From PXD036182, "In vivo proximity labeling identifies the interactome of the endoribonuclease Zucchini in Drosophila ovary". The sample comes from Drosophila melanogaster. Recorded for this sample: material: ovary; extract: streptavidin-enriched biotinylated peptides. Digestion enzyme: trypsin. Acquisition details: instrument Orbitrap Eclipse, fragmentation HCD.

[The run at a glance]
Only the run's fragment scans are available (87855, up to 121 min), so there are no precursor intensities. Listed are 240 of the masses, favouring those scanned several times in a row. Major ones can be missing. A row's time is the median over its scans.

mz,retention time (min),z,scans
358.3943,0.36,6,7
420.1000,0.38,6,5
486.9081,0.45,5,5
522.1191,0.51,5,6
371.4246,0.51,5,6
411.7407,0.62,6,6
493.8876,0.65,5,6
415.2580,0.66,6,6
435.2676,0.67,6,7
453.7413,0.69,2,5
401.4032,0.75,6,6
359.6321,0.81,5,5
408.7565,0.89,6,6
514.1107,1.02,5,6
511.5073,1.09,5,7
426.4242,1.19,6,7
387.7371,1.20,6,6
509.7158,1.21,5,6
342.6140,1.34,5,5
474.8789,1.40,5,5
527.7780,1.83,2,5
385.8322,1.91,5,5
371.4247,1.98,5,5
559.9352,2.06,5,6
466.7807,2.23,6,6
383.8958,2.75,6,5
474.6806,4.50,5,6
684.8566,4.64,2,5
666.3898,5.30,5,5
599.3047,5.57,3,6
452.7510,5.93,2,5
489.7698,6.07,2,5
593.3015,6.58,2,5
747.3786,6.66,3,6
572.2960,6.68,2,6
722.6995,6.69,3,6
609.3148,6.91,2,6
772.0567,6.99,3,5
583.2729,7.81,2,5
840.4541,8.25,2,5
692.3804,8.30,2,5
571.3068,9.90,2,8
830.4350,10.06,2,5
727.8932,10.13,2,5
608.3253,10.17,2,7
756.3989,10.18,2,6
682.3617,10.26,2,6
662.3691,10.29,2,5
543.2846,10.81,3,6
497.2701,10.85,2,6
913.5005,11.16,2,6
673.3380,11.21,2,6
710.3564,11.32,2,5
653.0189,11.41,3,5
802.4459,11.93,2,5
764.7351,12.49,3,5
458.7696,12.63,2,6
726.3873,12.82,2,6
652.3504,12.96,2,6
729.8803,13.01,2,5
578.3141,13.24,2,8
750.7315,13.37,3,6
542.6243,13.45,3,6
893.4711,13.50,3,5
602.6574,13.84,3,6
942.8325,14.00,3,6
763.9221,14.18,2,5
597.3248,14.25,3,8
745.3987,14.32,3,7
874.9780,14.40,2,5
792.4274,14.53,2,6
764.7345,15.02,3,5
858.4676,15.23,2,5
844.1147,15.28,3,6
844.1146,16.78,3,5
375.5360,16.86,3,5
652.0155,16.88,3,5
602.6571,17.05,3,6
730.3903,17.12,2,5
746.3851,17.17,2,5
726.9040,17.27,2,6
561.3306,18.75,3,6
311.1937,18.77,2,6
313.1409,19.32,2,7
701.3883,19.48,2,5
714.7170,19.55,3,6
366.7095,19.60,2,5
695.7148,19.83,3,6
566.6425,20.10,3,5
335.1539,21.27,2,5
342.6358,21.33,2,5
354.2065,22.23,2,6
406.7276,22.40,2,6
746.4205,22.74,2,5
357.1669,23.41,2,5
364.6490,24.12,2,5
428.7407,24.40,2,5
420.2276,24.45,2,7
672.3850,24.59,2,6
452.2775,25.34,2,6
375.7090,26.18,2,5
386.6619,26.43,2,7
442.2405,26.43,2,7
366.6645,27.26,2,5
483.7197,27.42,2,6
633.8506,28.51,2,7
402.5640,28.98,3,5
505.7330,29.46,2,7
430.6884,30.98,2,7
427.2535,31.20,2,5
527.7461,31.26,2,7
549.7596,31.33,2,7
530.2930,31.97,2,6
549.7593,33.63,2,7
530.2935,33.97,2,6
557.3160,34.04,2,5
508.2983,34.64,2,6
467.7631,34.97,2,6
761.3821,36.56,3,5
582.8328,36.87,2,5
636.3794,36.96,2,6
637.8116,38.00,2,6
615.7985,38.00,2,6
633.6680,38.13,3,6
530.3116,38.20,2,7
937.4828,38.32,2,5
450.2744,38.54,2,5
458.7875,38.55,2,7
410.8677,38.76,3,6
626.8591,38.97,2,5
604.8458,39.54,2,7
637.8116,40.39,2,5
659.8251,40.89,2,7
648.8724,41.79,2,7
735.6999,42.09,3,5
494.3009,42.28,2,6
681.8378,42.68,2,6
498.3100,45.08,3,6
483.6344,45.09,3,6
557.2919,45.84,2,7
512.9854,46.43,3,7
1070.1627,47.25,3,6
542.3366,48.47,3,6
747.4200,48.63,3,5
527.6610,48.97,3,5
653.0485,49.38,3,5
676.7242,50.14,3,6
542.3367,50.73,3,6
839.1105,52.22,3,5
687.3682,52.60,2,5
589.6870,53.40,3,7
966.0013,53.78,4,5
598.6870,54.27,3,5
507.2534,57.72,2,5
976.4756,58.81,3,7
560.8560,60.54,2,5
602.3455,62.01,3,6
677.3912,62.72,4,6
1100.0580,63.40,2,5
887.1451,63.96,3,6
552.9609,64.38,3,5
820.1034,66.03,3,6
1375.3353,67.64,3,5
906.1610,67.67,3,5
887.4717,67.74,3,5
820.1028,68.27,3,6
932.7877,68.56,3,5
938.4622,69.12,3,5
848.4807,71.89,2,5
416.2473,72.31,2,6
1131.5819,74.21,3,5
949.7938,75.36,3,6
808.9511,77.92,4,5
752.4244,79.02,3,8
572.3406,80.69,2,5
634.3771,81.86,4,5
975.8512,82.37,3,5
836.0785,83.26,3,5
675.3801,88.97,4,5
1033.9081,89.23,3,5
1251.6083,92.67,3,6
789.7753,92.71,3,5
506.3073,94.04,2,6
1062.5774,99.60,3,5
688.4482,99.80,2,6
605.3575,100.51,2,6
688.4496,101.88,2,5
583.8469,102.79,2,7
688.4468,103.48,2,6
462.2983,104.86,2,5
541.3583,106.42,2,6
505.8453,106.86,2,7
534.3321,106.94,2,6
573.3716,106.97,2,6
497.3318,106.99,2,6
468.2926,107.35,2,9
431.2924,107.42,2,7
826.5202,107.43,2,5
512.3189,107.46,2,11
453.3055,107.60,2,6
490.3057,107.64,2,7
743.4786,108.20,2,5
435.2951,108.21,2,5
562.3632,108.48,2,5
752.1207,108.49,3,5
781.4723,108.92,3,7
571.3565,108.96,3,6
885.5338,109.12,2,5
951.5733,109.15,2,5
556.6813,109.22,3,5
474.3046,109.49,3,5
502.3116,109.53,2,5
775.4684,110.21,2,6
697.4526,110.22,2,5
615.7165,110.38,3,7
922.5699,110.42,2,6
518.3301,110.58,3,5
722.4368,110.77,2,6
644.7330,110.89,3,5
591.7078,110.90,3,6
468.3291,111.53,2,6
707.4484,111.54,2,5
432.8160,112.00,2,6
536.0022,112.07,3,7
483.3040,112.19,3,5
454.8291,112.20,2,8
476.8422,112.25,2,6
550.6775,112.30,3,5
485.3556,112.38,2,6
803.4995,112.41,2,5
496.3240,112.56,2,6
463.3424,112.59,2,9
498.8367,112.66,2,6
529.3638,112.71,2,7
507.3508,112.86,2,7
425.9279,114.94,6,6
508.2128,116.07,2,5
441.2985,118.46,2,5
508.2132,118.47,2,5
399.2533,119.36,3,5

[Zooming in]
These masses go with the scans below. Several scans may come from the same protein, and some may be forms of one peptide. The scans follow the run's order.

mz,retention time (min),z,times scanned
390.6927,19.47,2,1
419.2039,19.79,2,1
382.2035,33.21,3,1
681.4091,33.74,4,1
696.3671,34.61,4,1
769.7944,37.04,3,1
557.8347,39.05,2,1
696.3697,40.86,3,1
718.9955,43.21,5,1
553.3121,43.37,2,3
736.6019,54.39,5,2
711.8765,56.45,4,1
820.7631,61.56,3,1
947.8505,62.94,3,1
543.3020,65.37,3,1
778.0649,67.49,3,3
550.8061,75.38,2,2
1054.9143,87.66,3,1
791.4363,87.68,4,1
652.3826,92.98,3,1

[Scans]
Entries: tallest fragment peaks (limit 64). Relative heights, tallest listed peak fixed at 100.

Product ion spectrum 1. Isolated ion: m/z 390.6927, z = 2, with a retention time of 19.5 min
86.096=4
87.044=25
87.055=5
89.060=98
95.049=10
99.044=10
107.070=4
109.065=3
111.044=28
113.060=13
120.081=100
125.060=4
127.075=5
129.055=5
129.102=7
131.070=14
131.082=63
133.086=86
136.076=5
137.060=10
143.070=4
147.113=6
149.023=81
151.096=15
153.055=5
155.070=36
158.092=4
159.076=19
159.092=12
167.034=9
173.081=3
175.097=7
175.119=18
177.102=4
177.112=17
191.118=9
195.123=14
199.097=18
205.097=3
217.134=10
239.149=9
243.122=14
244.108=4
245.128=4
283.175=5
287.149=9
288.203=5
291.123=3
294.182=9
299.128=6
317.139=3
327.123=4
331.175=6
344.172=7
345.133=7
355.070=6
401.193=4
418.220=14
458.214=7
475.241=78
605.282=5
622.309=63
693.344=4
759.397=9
Peptide matches:
1. SAFGGWR (confident)
Interpreted peaks: 120.081 imm. F | 131.082 a2+ | 158.092 y1-NH3+ | 159.076 b2+ | 159.092 imm. W | 175.119 y1+ | 344.172 y2-NH3+ | 401.193 y3-NH3+ | 418.220 y3+ | 458.214 y4-NH3+ | 475.241 y4+ | 605.282 y5-NH3+ | 622.309 y5+ | 693.344 y6+

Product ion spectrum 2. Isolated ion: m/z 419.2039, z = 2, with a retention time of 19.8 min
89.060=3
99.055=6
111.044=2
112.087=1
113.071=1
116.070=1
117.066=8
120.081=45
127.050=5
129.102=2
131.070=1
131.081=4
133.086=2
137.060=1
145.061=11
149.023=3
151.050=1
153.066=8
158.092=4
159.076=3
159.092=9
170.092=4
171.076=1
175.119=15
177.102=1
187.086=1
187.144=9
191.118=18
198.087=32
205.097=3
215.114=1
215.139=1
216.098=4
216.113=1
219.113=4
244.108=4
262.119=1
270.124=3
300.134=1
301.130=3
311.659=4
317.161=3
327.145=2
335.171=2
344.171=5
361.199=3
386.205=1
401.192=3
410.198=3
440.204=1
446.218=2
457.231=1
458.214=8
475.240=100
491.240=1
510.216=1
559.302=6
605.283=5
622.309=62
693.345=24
Against scan 1, this peptide measures about 57.02 Da heavier. The peaks in common include that scan's y1+, y4+, y5+ and y6+. Moved by the same mass: scan 1's b2+ to 216.098 (b3+ here).
Peptide matches:
1. GSAFGGWR (confident)
Interpreted peaks: 112.087 imm. R-NH3 | 117.066 a2+ | 120.081 imm. F | 127.050 b2-H2O+ | 131.081 int(SA-CO) | 145.061 b2+ | 158.092 y1-NH3+ | 159.076 int(SA) | 159.092 imm. W | 175.119 y1+ | 177.102 int(FG-CO) | 191.118 int(AF-CO) | 198.087 b3-H2O+ | 205.097 int(FG) | 216.098 b3+ | 216.113 int(GW-CO) | 219.113 int(AF) | 244.108 int(GW) | 262.119 int(FGG) | 301.130 int(GGW) | 311.659 y5++ | 344.171 y2-NH3+ | 361.199 y2+ | 401.192 y3-NH3+ | 410.198 prec-H2O++ | 457.231 y4-H2O+ | 458.214 y4-NH3+ | 475.240 y4+ | 605.283 y5-NH3+ | 622.309 y5+ | 693.345 y6+

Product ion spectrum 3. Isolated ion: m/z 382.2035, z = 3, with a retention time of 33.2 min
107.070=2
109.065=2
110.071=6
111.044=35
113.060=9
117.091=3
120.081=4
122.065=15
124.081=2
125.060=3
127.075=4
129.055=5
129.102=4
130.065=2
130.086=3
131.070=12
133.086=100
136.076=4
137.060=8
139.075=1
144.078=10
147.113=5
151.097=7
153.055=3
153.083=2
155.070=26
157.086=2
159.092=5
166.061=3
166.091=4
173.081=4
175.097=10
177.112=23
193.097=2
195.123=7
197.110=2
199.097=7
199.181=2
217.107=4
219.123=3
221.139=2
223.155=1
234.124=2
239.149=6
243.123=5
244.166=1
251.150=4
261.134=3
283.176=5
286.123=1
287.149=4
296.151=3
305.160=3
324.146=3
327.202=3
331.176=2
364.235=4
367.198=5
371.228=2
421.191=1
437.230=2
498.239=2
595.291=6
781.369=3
Peptide matches:
1. LIHWPMGYK (leaning)
Interpreted peaks: 110.071 imm. H | 129.102 y1-H2O+ | 130.086 y1-NH3+ | 136.076 imm. Y | 147.113 y1+ | 159.092 imm. W | 199.181 a2+ | 364.235 b3+ | 367.198 y3+ | 498.239 y4+ | 595.291 y5+ | 781.369 y6+

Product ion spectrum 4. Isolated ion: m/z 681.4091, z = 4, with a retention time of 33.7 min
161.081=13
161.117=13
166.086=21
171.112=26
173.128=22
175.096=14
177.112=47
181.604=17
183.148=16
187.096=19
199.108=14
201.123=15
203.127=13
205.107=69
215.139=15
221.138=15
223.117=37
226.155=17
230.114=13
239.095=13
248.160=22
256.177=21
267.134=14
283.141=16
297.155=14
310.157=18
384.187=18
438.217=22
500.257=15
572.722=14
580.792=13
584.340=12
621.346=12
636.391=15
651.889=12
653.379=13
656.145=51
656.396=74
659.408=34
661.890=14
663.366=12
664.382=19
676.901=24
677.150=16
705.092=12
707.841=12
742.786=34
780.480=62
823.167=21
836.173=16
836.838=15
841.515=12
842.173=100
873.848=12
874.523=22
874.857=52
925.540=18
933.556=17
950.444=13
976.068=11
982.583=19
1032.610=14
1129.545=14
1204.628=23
Peptide matches:
1. TPGQILIRYQVQRANIVIPKSVTK (fairly confident)
Interpreted peaks: 171.112 a2+ | 199.108 b2+ | 248.160 y2+ | 283.141 int(PGQ) | 384.187 b4+ | 656.145 y23++++ | 656.396 y23++++ 13C | 659.408 y6+ | 676.901 prec-H2O++++ | 677.150 prec-NH3++++ | 705.092 y18+++ | 742.786 y19+++ | 780.480 y20+++ | 823.167 y21+++ | 842.173 y22+++ | 874.523 y23+++ | 874.857 y23+++ 13C | 976.068 b17++ | 1032.610 b18++

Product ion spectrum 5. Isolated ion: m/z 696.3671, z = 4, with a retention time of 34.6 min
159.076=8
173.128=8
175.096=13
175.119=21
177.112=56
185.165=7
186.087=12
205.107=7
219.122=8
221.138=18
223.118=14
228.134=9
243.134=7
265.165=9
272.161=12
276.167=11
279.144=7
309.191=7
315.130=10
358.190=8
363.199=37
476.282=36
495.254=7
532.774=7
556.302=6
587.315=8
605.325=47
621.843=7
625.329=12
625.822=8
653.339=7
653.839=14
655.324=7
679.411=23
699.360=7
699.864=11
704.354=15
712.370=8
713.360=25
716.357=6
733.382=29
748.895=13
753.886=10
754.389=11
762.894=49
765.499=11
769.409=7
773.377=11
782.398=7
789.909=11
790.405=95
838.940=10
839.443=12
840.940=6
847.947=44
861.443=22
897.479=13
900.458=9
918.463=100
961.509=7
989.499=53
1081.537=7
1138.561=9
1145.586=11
Peptide matches:
1. SALEATHKGWGTSVVIGVAGAGQEISTR (confident)
Interpreted peaks: 159.076 b2+ | 175.119 y1+ | 186.087 int(GQ) | 228.134 int(GVA) | 243.134 int(LE) | 272.161 b3+ | 276.167 y2+ | 315.130 int(GQE) | 358.190 y6-H2O++ | 363.199 y3+ | 476.282 y4+ | 495.254 y10++ | 587.315 y5-H2O+ | 605.325 y5+ | 704.354 b14-H2O++ | 713.360 b14++ | 716.357 y6-NH3+ | 733.382 y6+ | 753.886 b15-H2O++ | 754.389 b15-H2O++ 13C | 762.894 b15++ | 773.377 y7-NH3+ | 790.405 y7+ | 838.940 b17-H2O++ | 839.443 b17-H2O++ 13C | 847.947 b17++ | 861.443 y8+ | 897.479 b18++ | 900.458 y9-H2O+ | 918.463 y9+ | 961.509 b20++ | 989.499 y10+ | 1081.537 b10+ | 1138.561 b11+ | 1145.586 y12+

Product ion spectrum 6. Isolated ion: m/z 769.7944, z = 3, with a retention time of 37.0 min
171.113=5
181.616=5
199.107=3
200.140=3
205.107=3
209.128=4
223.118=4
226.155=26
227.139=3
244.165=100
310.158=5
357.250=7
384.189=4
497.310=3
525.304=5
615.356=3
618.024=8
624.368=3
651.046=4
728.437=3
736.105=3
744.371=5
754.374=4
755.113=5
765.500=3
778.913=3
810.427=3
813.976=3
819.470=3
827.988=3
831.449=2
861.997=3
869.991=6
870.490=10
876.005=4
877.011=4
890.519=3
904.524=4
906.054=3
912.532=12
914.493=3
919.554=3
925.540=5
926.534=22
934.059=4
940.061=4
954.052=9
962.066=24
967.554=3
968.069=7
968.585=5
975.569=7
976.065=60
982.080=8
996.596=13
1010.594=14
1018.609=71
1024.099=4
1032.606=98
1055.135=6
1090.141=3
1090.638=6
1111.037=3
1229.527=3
Against scan 4, this peptide measures about 415.25 Da lighter. Shared peaks include that scan's b2+, b4+, b17++ and b18++. Moved by the same mass: scan 4's y6+ to 244.165 (y2+ here).
Peptide matches:
1. TPGQILIRYQVQRANIVIPK (fairly confident)
Interpreted peaks: 171.113 a2+ | 199.107 b2+ | 226.155 y2-H2O+ | 227.139 y2-NH3+ | 244.165 y2+ | 357.250 y3+ | 384.189 b4+ | 869.991 b15++ | 870.490 b15++ 13C | 906.054 y15++ | 926.534 b16++ | 967.554 b17-NH3++ | 976.065 b17++ | 1024.099 b18-NH3++ | 1032.606 b18++ | 1055.135 y18++

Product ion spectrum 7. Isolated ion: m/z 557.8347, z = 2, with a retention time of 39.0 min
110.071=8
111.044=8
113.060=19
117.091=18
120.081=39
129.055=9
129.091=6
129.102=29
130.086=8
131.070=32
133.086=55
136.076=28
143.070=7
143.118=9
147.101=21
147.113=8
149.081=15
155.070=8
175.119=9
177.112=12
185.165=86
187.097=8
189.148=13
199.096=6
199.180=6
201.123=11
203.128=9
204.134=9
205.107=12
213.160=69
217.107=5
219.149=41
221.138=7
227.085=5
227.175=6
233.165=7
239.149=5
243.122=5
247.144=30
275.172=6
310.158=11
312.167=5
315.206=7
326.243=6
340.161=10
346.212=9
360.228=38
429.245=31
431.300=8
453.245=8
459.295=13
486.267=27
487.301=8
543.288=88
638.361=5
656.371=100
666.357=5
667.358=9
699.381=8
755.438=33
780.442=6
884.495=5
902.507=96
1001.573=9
Peptide matches:
1. IVFVLGGPGAGK (confident)
Interpreted peaks: 120.081 imm. F | 129.102 y1-H2O+ | 130.086 y1-NH3+ | 147.113 y1+ | 185.165 a2+ | 204.134 y2+ | 213.160 b2+ | 219.149 int(VF-CO) | 247.144 int(VF) | 275.172 y3+ | 346.212 int(VFV) | 360.228 b3+ | 429.245 y5+ | 431.300 a4+ | 459.295 b4+ | 486.267 y6+ | 543.288 y7+ | 656.371 y8+ | 755.438 y9+ | 902.507 y10+ | 1001.573 y11+

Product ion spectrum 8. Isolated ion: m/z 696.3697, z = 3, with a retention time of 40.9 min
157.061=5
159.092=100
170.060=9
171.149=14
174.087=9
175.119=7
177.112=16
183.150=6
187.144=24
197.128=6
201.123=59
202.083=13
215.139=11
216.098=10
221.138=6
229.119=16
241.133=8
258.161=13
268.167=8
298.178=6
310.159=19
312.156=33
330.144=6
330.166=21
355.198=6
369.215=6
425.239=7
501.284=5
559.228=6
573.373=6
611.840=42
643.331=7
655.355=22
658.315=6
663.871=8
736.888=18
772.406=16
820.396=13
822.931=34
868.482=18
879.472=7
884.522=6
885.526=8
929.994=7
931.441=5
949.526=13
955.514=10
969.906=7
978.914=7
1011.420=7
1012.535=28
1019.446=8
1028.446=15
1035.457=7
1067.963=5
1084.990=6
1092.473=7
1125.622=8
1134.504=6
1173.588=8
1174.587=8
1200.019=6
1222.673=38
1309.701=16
Peptide matches:
1. DITITAYSPLGSPNRPWAK (confident)
Interpreted peaks: 159.092 imm. W | 187.144 int(IT-CO) | 197.128 int(IT-H2O) | 201.123 a2+ | 215.139 int(IT) | 229.119 b2+ | 268.167 int(PLG) | 298.178 int(SPL) | 312.156 b3-H2O+ | 330.166 b3+ | 355.198 int(SPLG) | 425.239 b4-H2O+ | 501.284 y4+ | 611.840 y11++ | 655.355 y12++ | 736.888 y13++ | 772.406 y14++ | 822.931 y15++ | 868.482 y7+ | 879.472 y16++ | 929.994 y17++ | 955.514 y8+ | 1012.535 y9+ | 1125.622 y10+ | 1222.673 y11+ | 1309.701 y12+

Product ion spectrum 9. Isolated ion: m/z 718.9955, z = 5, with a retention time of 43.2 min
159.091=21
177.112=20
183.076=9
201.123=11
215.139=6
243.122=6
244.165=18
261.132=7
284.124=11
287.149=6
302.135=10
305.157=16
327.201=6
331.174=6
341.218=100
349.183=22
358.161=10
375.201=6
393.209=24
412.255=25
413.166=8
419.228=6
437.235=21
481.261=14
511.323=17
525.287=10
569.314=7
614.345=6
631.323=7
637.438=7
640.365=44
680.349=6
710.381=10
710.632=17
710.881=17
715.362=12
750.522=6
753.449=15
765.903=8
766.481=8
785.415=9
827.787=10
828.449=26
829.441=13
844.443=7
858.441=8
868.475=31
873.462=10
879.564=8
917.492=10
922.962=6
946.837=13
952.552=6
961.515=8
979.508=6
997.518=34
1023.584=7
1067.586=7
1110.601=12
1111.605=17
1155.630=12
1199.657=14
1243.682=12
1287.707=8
Peptide matches:
1. [Acetyl]-SATEGKVITC[Carbamidomethyl]KAAVAWEAKKPLVIEDIEVAPPK (fairly confident)
Interpreted peaks: 159.091 imm. W | 183.076 b2-H2O+ | 215.139 int(IT) | 244.165 y2+ | 284.124 b3-H2O+ | 302.135 b3+ | 341.218 y3+ | 349.183 b7-H2O++ | 358.161 int(IED) | 412.255 y4+ | 413.166 b4-H2O+ | 511.323 y5+ | 640.365 y6+ | 680.349 b13++ | 715.362 b7+ | 753.449 y7+ | 827.787 b23+++ | 828.449 b8+ | 858.441 b16++ | 868.475 y8+ | 922.962 b17++ | 946.837 b26+++ | 979.508 y9-H2O+ | 997.518 y9+ | 1110.601 y10+

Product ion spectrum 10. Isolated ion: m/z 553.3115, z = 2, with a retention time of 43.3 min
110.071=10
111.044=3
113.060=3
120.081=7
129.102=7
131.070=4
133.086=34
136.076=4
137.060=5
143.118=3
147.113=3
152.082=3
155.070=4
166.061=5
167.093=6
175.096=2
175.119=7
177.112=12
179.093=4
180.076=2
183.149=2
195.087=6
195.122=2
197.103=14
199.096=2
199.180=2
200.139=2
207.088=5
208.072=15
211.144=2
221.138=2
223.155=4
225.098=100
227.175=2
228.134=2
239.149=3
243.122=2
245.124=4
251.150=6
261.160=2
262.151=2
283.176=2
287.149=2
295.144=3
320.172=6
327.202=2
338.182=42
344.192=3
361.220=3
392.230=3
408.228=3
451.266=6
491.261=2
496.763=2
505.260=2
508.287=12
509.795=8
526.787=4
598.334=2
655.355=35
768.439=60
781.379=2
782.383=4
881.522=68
Peptide matches:
1. SHLLFFVSR (confident)
Interpreted peaks: 110.071 imm. H | 120.081 imm. F | 175.119 y1+ | 197.103 a2+ | 199.180 int(LL-CO) | 207.088 b2-H2O+ | 223.155 int(HL-CO) | 225.098 b2+ | 227.175 int(LL) | 245.124 y2-NH3+ | 251.150 int(HL) | 261.160 int(LF) | 262.151 y2+ | 295.144 int(FF) | 320.172 b3-H2O+ | 338.182 b3+ | 344.192 y3-NH3+ | 361.220 y3+ | 408.228 int(LFF) | 451.266 b4+ | 491.261 y4-NH3+ | 508.287 y4+ | 509.795 y8++ | 598.334 b5+ | 655.355 y5+ | 768.439 y6+ | 881.522 y7+

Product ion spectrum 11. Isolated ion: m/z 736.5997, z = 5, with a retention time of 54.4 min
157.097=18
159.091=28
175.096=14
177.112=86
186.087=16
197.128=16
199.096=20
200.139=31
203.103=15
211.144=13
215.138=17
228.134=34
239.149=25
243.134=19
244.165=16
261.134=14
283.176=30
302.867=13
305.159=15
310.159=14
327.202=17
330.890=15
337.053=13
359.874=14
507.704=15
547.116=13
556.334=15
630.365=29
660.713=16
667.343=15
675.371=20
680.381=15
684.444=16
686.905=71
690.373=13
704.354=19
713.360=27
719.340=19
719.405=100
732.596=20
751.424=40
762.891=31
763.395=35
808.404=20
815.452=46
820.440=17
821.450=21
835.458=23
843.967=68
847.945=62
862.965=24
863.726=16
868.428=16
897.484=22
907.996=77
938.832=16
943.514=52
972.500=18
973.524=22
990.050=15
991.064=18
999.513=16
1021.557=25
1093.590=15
Against scan 5, this peptide measures about 896.52 Da heavier. Recurring here: scan 5's b14++, b15++, b17++ and b18++. Moved by the same mass, divided by the ion's charge: scan 5's y10++ to 943.514 (y18++ here).
Peptide matches:
1. SALEATHKGWGTSVVIGVAGAGQEISTRPFQLVVGR (fairly confident)
Interpreted peaks: 157.097 int(GV) | 159.091 imm. W | 186.087 int(GQ) | 215.138 int(LE-CO) | 228.134 int(GVA) | 243.134 int(LE) | 244.165 a3+ | 630.365 y11++ | 686.905 y12++ | 704.354 b14-H2O++ | 713.360 b14++ | 751.424 y13++ | 762.891 b15++ | 763.395 b15++ 13C | 815.452 y14++ | 820.440 b8-H2O+ | 835.458 y15-NH3++ | 843.967 y15++ | 847.945 b17++ | 897.484 b18++ | 907.996 y17++ | 943.514 y18++ | 1021.557 y20++ | 1093.590 y32+++

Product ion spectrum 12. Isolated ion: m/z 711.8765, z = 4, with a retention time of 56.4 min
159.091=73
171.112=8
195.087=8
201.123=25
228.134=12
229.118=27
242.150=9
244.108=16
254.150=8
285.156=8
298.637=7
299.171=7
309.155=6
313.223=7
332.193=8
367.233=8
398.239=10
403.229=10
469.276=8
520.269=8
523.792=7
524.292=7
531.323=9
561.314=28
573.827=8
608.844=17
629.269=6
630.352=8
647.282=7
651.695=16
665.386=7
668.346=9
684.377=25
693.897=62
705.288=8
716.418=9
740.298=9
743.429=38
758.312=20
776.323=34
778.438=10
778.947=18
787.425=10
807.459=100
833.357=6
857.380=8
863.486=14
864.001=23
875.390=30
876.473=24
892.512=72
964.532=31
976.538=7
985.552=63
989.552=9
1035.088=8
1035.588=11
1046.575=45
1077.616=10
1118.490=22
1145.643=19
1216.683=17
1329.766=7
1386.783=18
Peptide matches:
1. VEAGSTC[Carbamidomethyl]AVWGLGAVGLAVGLGC[Carbamidomethyl]KKAGAGK (confident)
Interpreted peaks: 159.091 imm. W | 171.112 int(AV) | 201.123 a2+ | 228.134 int(GLG) | 229.118 b2+ | 242.150 int(LGA) | 244.108 int(WG) | 285.156 int(GAVG) | 299.171 int(GLGA) | 332.193 y4+ | 403.229 y5+ | 523.792 y11++ | 524.292 y11++ 13C | 531.323 y6+ | 608.844 y13++ | 665.386 y14++ | 693.897 y15++ | 705.288 b7+ | 743.429 y16++ | 758.312 b8-H2O+ | 776.323 b8+ | 778.947 y17++ | 807.459 y18++ | 857.380 b9-H2O+ | 864.001 y19++ | 875.390 b9+ | 876.473 y9+ | 892.512 y20++ | 985.552 y21++ | 989.552 y10+ | 1035.088 y22++ | 1035.588 y22++ 13C | 1046.575 y11+ | 1118.490 b11+ | 1145.643 y12+ | 1216.683 y13+ | 1329.766 y14+ | 1386.783 y15+
Probably mixed in: GHPGVIPPNSTLTFDVELLK (3+), giving 195.087 b2+ | 561.314 b6+ | 716.418 y6+ | 863.486 y7+ | 964.532 y8+ | 1077.616 y9+

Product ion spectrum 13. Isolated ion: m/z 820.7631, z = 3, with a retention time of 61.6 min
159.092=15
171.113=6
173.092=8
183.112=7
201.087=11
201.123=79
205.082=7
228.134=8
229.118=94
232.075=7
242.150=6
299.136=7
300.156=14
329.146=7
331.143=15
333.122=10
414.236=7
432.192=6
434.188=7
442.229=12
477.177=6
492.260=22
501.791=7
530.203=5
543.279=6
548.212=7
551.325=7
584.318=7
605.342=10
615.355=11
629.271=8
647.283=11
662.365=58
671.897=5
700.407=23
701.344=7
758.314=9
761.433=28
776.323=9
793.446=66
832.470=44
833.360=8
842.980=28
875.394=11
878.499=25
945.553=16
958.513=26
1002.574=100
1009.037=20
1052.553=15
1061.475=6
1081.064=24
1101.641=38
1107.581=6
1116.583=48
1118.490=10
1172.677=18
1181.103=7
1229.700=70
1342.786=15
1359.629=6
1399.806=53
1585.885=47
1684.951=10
Relative to scan 12, this peptide measures about 384.21 Da lighter. Shared peaks include that scan's b2+, b8+, b9+ and b11+. Shifted by that mass: scan 12's y9+ to 492.260 (y4+ here), y10+ to 605.342 (y5+ here), y11+ to 662.365 (y6+ here), y12+ to 761.433 (y7+ here), y13+ to 832.470 (y8+ here).
Peptide matches:
1. VEAGSTC[Carbamidomethyl]AVWGLGAVGLAVGLGC[Carbamidomethyl]KK (confident)
Interpreted peaks: 159.092 imm. W | 171.113 int(AV) | 173.092 int(EA-CO) | 201.087 int(EA) | 201.123 a2+ | 228.134 int(GLG) | 229.118 b2+ | 232.075 int(C[Carbamidomethyl]A) | 242.150 int(LGA) | 300.156 b3+ | 331.143 int(C[Carbamidomethyl]AV) | 333.122 int(TC[Carbamidomethyl]A) | 432.192 int(TC[Carbamidomethyl]AV) | 492.260 y4+ | 501.791 y10++ | 551.325 y11++ | 605.342 y5+ | 615.355 y13++ | 662.365 y6+ | 671.897 y14++ | 700.407 y15++ | 758.314 b8-H2O+ | 761.433 y7+ | 776.323 b8+ | 793.446 y16++ | 832.470 y8+ | 842.980 y17++ | 875.394 b9+ | 878.499 y18++ | 945.553 y9+ | 958.513 y19++ | 1002.574 y10+ | 1009.037 y20++ | 1052.553 y21++ | 1061.475 b10+ | 1081.064 y22++ | 1101.641 y11+ | 1107.581 y23-H2O++ | 1116.583 y23++ | 1118.490 b11+ | 1172.677 y12+ | 1181.103 y24++ | 1229.700 y13+ | 1342.786 y14+ | 1359.629 b14+ | 1399.806 y15+ | 1585.885 y16+ | 1684.951 y17+

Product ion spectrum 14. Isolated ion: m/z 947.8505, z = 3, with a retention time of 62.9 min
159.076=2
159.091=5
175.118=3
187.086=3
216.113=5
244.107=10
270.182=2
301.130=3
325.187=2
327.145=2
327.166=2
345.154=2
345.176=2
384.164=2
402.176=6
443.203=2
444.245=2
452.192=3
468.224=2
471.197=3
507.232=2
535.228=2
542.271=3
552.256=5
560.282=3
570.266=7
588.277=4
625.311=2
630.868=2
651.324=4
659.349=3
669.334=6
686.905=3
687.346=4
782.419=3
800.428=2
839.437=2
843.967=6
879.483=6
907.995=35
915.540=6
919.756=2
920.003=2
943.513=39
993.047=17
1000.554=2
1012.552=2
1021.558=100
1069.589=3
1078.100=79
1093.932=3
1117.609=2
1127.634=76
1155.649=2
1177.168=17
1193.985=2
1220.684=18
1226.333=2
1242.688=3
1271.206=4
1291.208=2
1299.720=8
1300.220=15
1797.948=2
Compared with scan 11, the neutral mass is about 837.43 Da lighter. Shared peaks include scan 11's y12++, y15++, y17++, y18++ and y20++.
Peptide matches:
1. GWGTSVVIGVAGAGQEISTRPFQLVVGR (confident)
Interpreted peaks: 159.076 int(GT) | 159.091 imm. W | 175.118 y1+ | 216.113 a2+ | 244.107 b2+ | 270.182 int(VIG) | 301.130 b3+ | 327.145 int(WGT-H2O) | 345.154 int(WGT) | 345.176 int(GTSV) | 384.164 b4-H2O+ | 402.176 b4+ | 471.197 b5-H2O+ | 560.282 a6+ | 570.266 b6-H2O+ | 588.277 b6+ | 659.349 a7+ | 669.334 b7-H2O+ | 686.905 y12++ | 687.346 b7+ | 782.419 b8-H2O+ | 800.428 b8+ | 839.437 b9-H2O+ | 843.967 y15++ | 879.483 y16++ | 907.995 y17++ | 915.540 y8+ | 943.513 y18++ | 993.047 y19++ | 1012.552 y20-H2O++ | 1021.558 y20++ | 1069.589 y21-NH3++ | 1078.100 y21++ | 1127.634 y22++ | 1177.168 y23++ | 1220.684 y24++ | 1242.688 y11-NH3+ | 1271.206 y25++ | 1291.208 y26-NH3++ | 1299.720 y26++ | 1300.220 y26++ 13C | 1797.948 y17-NH3+

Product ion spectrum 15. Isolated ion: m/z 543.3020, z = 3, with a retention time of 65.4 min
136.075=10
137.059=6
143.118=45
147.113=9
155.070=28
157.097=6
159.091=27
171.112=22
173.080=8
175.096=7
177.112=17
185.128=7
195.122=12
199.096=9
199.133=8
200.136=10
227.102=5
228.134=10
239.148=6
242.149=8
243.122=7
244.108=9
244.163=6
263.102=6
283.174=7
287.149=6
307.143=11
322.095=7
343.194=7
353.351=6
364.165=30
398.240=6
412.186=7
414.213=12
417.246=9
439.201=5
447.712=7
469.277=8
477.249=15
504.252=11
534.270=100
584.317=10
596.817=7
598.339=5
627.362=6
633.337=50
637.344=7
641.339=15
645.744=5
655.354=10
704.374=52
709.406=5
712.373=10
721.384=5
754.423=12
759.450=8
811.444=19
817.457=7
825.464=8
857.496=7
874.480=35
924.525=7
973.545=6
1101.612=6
Peptide matches:
1. AVWGLGAVGLAVGLGC[Carbamidomethyl]K (confident)
Interpreted peaks: 143.118 a2+ | 147.113 y1+ | 157.097 int(VG) | 159.091 imm. W | 171.112 b2+ | 185.128 int(LA) | 228.134 int(GLG) | 242.149 int(LGA) | 244.108 int(WG) | 307.143 y2+ | 364.165 y3+ | 414.213 b4+ | 477.249 y4+ | 534.270 y5+ | 584.317 b6+ | 627.362 a7+ | 633.337 y6+ | 637.344 b7-H2O+ | 655.354 b7+ | 704.374 y7+ | 754.423 b8+ | 811.444 b9+ | 817.457 y8+ | 874.480 y9+ | 924.525 b10+ | 973.545 y10+ | 1101.612 y12+

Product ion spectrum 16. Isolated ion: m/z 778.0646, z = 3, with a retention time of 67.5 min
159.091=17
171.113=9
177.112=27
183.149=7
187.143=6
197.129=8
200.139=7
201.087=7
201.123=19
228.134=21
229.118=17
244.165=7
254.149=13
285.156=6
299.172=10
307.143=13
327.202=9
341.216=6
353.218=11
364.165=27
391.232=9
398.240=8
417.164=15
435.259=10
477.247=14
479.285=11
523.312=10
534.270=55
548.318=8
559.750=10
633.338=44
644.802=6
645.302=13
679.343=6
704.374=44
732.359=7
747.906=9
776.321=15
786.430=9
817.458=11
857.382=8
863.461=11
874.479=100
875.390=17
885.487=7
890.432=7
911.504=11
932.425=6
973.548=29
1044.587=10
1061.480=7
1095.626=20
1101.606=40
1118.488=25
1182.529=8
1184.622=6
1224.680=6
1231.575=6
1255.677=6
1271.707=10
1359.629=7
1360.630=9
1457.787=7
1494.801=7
Compared with scan 13, this peptide measures about 128.10 Da lighter. Recurring here: that scan's b2+, b8+, b9+, b11+ and b14+. Moved by the same mass: that scan's y4+ to 364.165 (y3+ here), y5+ to 477.247 (y4+ here), y6+ to 534.270 (y5+ here), y7+ to 633.338 (y6+ here), y8+ to 704.374 (y7+ here).
Peptide matches:
1. VEAGSTC[Carbamidomethyl]AVWGLGAVGLAVGLGC[Carbamidomethyl]K (confident)
Interpreted peaks: 159.091 imm. W | 171.113 int(AV) | 201.087 int(EA) | 201.123 a2+ | 228.134 int(GLG) | 229.118 b2+ | 285.156 int(GAVG) | 299.172 int(GLGA) | 307.143 y2+ | 327.202 int(VGLG) | 341.216 int(LGAV) | 364.165 y3+ | 477.247 y4+ | 534.270 y5+ | 633.338 y6+ | 704.374 y7+ | 776.321 b8+ | 817.458 y8+ | 857.382 b9-H2O+ | 874.479 y9+ | 875.390 b9+ | 973.548 y10+ | 1044.587 y11+ | 1101.606 y12+ | 1118.488 b11+ | 1231.575 b12+ | 1271.707 y14+ | 1359.629 b14+ | 1360.630 b14+ 13C | 1457.787 y15+

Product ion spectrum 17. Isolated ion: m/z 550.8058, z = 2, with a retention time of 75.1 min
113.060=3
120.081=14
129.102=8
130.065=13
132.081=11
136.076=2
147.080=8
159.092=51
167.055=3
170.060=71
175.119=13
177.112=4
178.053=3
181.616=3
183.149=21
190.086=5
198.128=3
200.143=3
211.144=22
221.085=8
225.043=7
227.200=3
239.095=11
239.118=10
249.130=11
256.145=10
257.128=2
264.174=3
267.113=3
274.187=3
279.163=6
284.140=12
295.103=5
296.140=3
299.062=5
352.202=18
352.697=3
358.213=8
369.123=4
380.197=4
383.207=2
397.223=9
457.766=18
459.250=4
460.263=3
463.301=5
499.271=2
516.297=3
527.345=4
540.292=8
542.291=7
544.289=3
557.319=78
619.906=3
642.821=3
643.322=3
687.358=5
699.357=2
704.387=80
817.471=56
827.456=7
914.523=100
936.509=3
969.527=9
Peptide matches:
1. WPLFPWVR (confident)
Interpreted peaks: 120.081 imm. F | 159.092 imm. W | 175.119 y1+ | 183.149 int(PL-CO) | 211.144 int(PL) | 256.145 a2+ | 274.187 y2+ | 279.163 y4++ | 284.140 b2+ | 352.697 y5++ | 358.213 int(PLF) | 383.207 int(PWV) | 397.223 b3+ | 457.766 y7++ | 460.263 y3+ | 516.297 a4+ | 540.292 y4-NH3+ | 542.291 prec-NH3++ | 544.289 b4+ | 557.319 y4+ | 687.358 y5-NH3+ | 704.387 y5+ | 817.471 y6+ | 914.523 y7+

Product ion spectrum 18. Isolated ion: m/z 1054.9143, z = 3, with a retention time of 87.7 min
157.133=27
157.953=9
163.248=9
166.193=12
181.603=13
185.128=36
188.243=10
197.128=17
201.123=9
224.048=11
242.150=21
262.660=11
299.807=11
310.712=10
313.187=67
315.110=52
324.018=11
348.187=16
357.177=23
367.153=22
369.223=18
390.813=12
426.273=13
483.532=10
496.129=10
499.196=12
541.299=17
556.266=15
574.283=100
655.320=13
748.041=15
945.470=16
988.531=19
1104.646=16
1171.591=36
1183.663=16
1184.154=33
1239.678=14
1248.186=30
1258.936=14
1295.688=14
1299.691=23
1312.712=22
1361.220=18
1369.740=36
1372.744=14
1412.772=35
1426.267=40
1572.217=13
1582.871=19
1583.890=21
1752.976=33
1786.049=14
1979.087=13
Peptide matches:
1. ALQLDQQC[Carbamidomethyl]VGALIGLAVLKLNQLEPESNK (fairly confident)
Interpreted peaks: 157.133 a2+ | 185.128 b2+ | 242.150 int(GAL) | 313.187 b3+ | 348.187 y3+ | 357.177 int(QLD) | 426.273 b4+ | 541.299 b5+ | 556.266 y5-H2O+ | 574.283 y5+ | 1171.591 y10+ | 1183.663 y22++ | 1184.154 y22++ 13C | 1299.691 y11+ | 1412.772 y12+ | 1582.871 y14+ | 1752.976 y16+

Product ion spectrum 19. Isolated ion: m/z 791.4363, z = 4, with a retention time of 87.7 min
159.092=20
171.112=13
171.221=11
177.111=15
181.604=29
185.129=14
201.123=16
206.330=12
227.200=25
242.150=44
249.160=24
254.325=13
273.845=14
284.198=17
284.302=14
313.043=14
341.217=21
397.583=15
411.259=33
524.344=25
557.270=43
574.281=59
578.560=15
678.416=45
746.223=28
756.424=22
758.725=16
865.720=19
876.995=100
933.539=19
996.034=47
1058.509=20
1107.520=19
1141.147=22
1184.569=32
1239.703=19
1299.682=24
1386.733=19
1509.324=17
The same neutral mass as scan 18, in a different charge state and at about the same time. The peaks in common include that scan's b2+, y5+ and y11+.
Peptide matches:
1. ALQLDQQC[Carbamidomethyl]VGALIGLAVLKLNQLEPESNK (fairly confident)
Interpreted peaks: 185.129 b2+ | 242.150 int(GAL) | 284.198 int(LIG) | 341.217 int(VGAL) | 574.281 y5+ | 756.424 y13++ | 876.995 y16++ | 933.539 y17++ | 1058.509 y9+ | 1184.569 b11+ | 1299.682 y11+

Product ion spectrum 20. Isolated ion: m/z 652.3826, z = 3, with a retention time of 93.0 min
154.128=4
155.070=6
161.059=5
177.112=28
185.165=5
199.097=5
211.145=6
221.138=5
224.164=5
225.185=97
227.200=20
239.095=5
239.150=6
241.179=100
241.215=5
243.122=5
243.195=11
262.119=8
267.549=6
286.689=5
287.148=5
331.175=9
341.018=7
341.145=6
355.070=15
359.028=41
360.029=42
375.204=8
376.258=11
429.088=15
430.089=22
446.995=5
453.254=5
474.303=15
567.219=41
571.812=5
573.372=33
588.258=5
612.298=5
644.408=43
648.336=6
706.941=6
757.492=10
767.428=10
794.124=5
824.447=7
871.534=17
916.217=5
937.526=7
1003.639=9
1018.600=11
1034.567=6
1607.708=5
Peptide matches:
1. VAPQDTVLLFNIAVVLSR (fairly confident)
Interpreted peaks: 474.303 y4+ | 573.372 y5+ | 612.298 b6+ | 644.408 y6+ | 757.492 y7+ | 824.447 b8+ | 871.534 y8+ | 937.526 b9+ | 1018.600 y9+

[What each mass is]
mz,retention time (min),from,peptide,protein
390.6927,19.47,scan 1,SAFGGWR,Fdh
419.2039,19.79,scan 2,GSAFGGWR,Fdh
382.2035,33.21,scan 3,LIHWPMGYK (uncertain),"Ar1, if the peptide is right"
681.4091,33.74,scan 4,TPGQILIRYQVQRANIVIPKSVTK,Ar1
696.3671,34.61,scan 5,SALEATHKGWGTSVVIGVAGAGQEISTR,Fdh
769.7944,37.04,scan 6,TPGQILIRYQVQRANIVIPK,Ar1
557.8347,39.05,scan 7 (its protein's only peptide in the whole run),IVFVLGGPGAGK,Cmpk (rests on one peptide)
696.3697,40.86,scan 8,DITITAYSPLGSPNRPWAK,Ar1
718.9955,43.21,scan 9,[Acetyl]-SATEGKVITC[Carbamidomethyl]KAAVAWEAKKPLVIEDIEVAPPK,Fdh
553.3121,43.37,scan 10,SHLLFFVSR,Pdi
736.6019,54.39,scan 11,SALEATHKGWGTSVVIGVAGAGQEISTRPFQLVVGR,Fdh
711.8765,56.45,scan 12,VEAGSTC[Carbamidomethyl]AVWGLGAVGLAVGLGC[Carbamidomethyl]KKAGAGK,Fdh
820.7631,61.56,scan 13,VEAGSTC[Carbamidomethyl]AVWGLGAVGLAVGLGC[Carbamidomethyl]KK,Fdh
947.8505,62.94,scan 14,GWGTSVVIGVAGAGQEISTRPFQLVVGR,Fdh
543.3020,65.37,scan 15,AVWGLGAVGLAVGLGC[Carbamidomethyl]K,Fdh
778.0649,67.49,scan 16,VEAGSTC[Carbamidomethyl]AVWGLGAVGLAVGLGC[Carbamidomethyl]K,Fdh
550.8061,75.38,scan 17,WPLFPWVR,RE73495p (B3DNM5)
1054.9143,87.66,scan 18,ALQLDQQC[Carbamidomethyl]VGALIGLAVLKLNQLEPESNK,Ctr9
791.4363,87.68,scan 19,ALQLDQQC[Carbamidomethyl]VGALIGLAVLKLNQLEPESNK,Ctr9
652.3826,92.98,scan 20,VAPQDTVLLFNIAVVLSR,Ctr9

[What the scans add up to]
- Scans 1, 2, 5, 9, 11, 12, 13, 14, 15 and 16: 10 peptides of Alcohol dehydrogenase class-3 (Fdh, P46415). These scans cover residues 2-34, 192-221, 282-317 and 321-328 of its 379 residues.
- Scans 4, 6 and 8: 3 peptides of Aldo-keto reductase 1B (Ar1, M9PF61). These scans cover residues 237-255 and 277-300 of its 350 residues. Scan 3 may belong here too.
- Scans 18, 19 and 20: 2 peptides of Ctr9, isoform A (Ctr9, Q7K0X3). These scans cover residues 224-252 and 746-763 of its 1150 residues.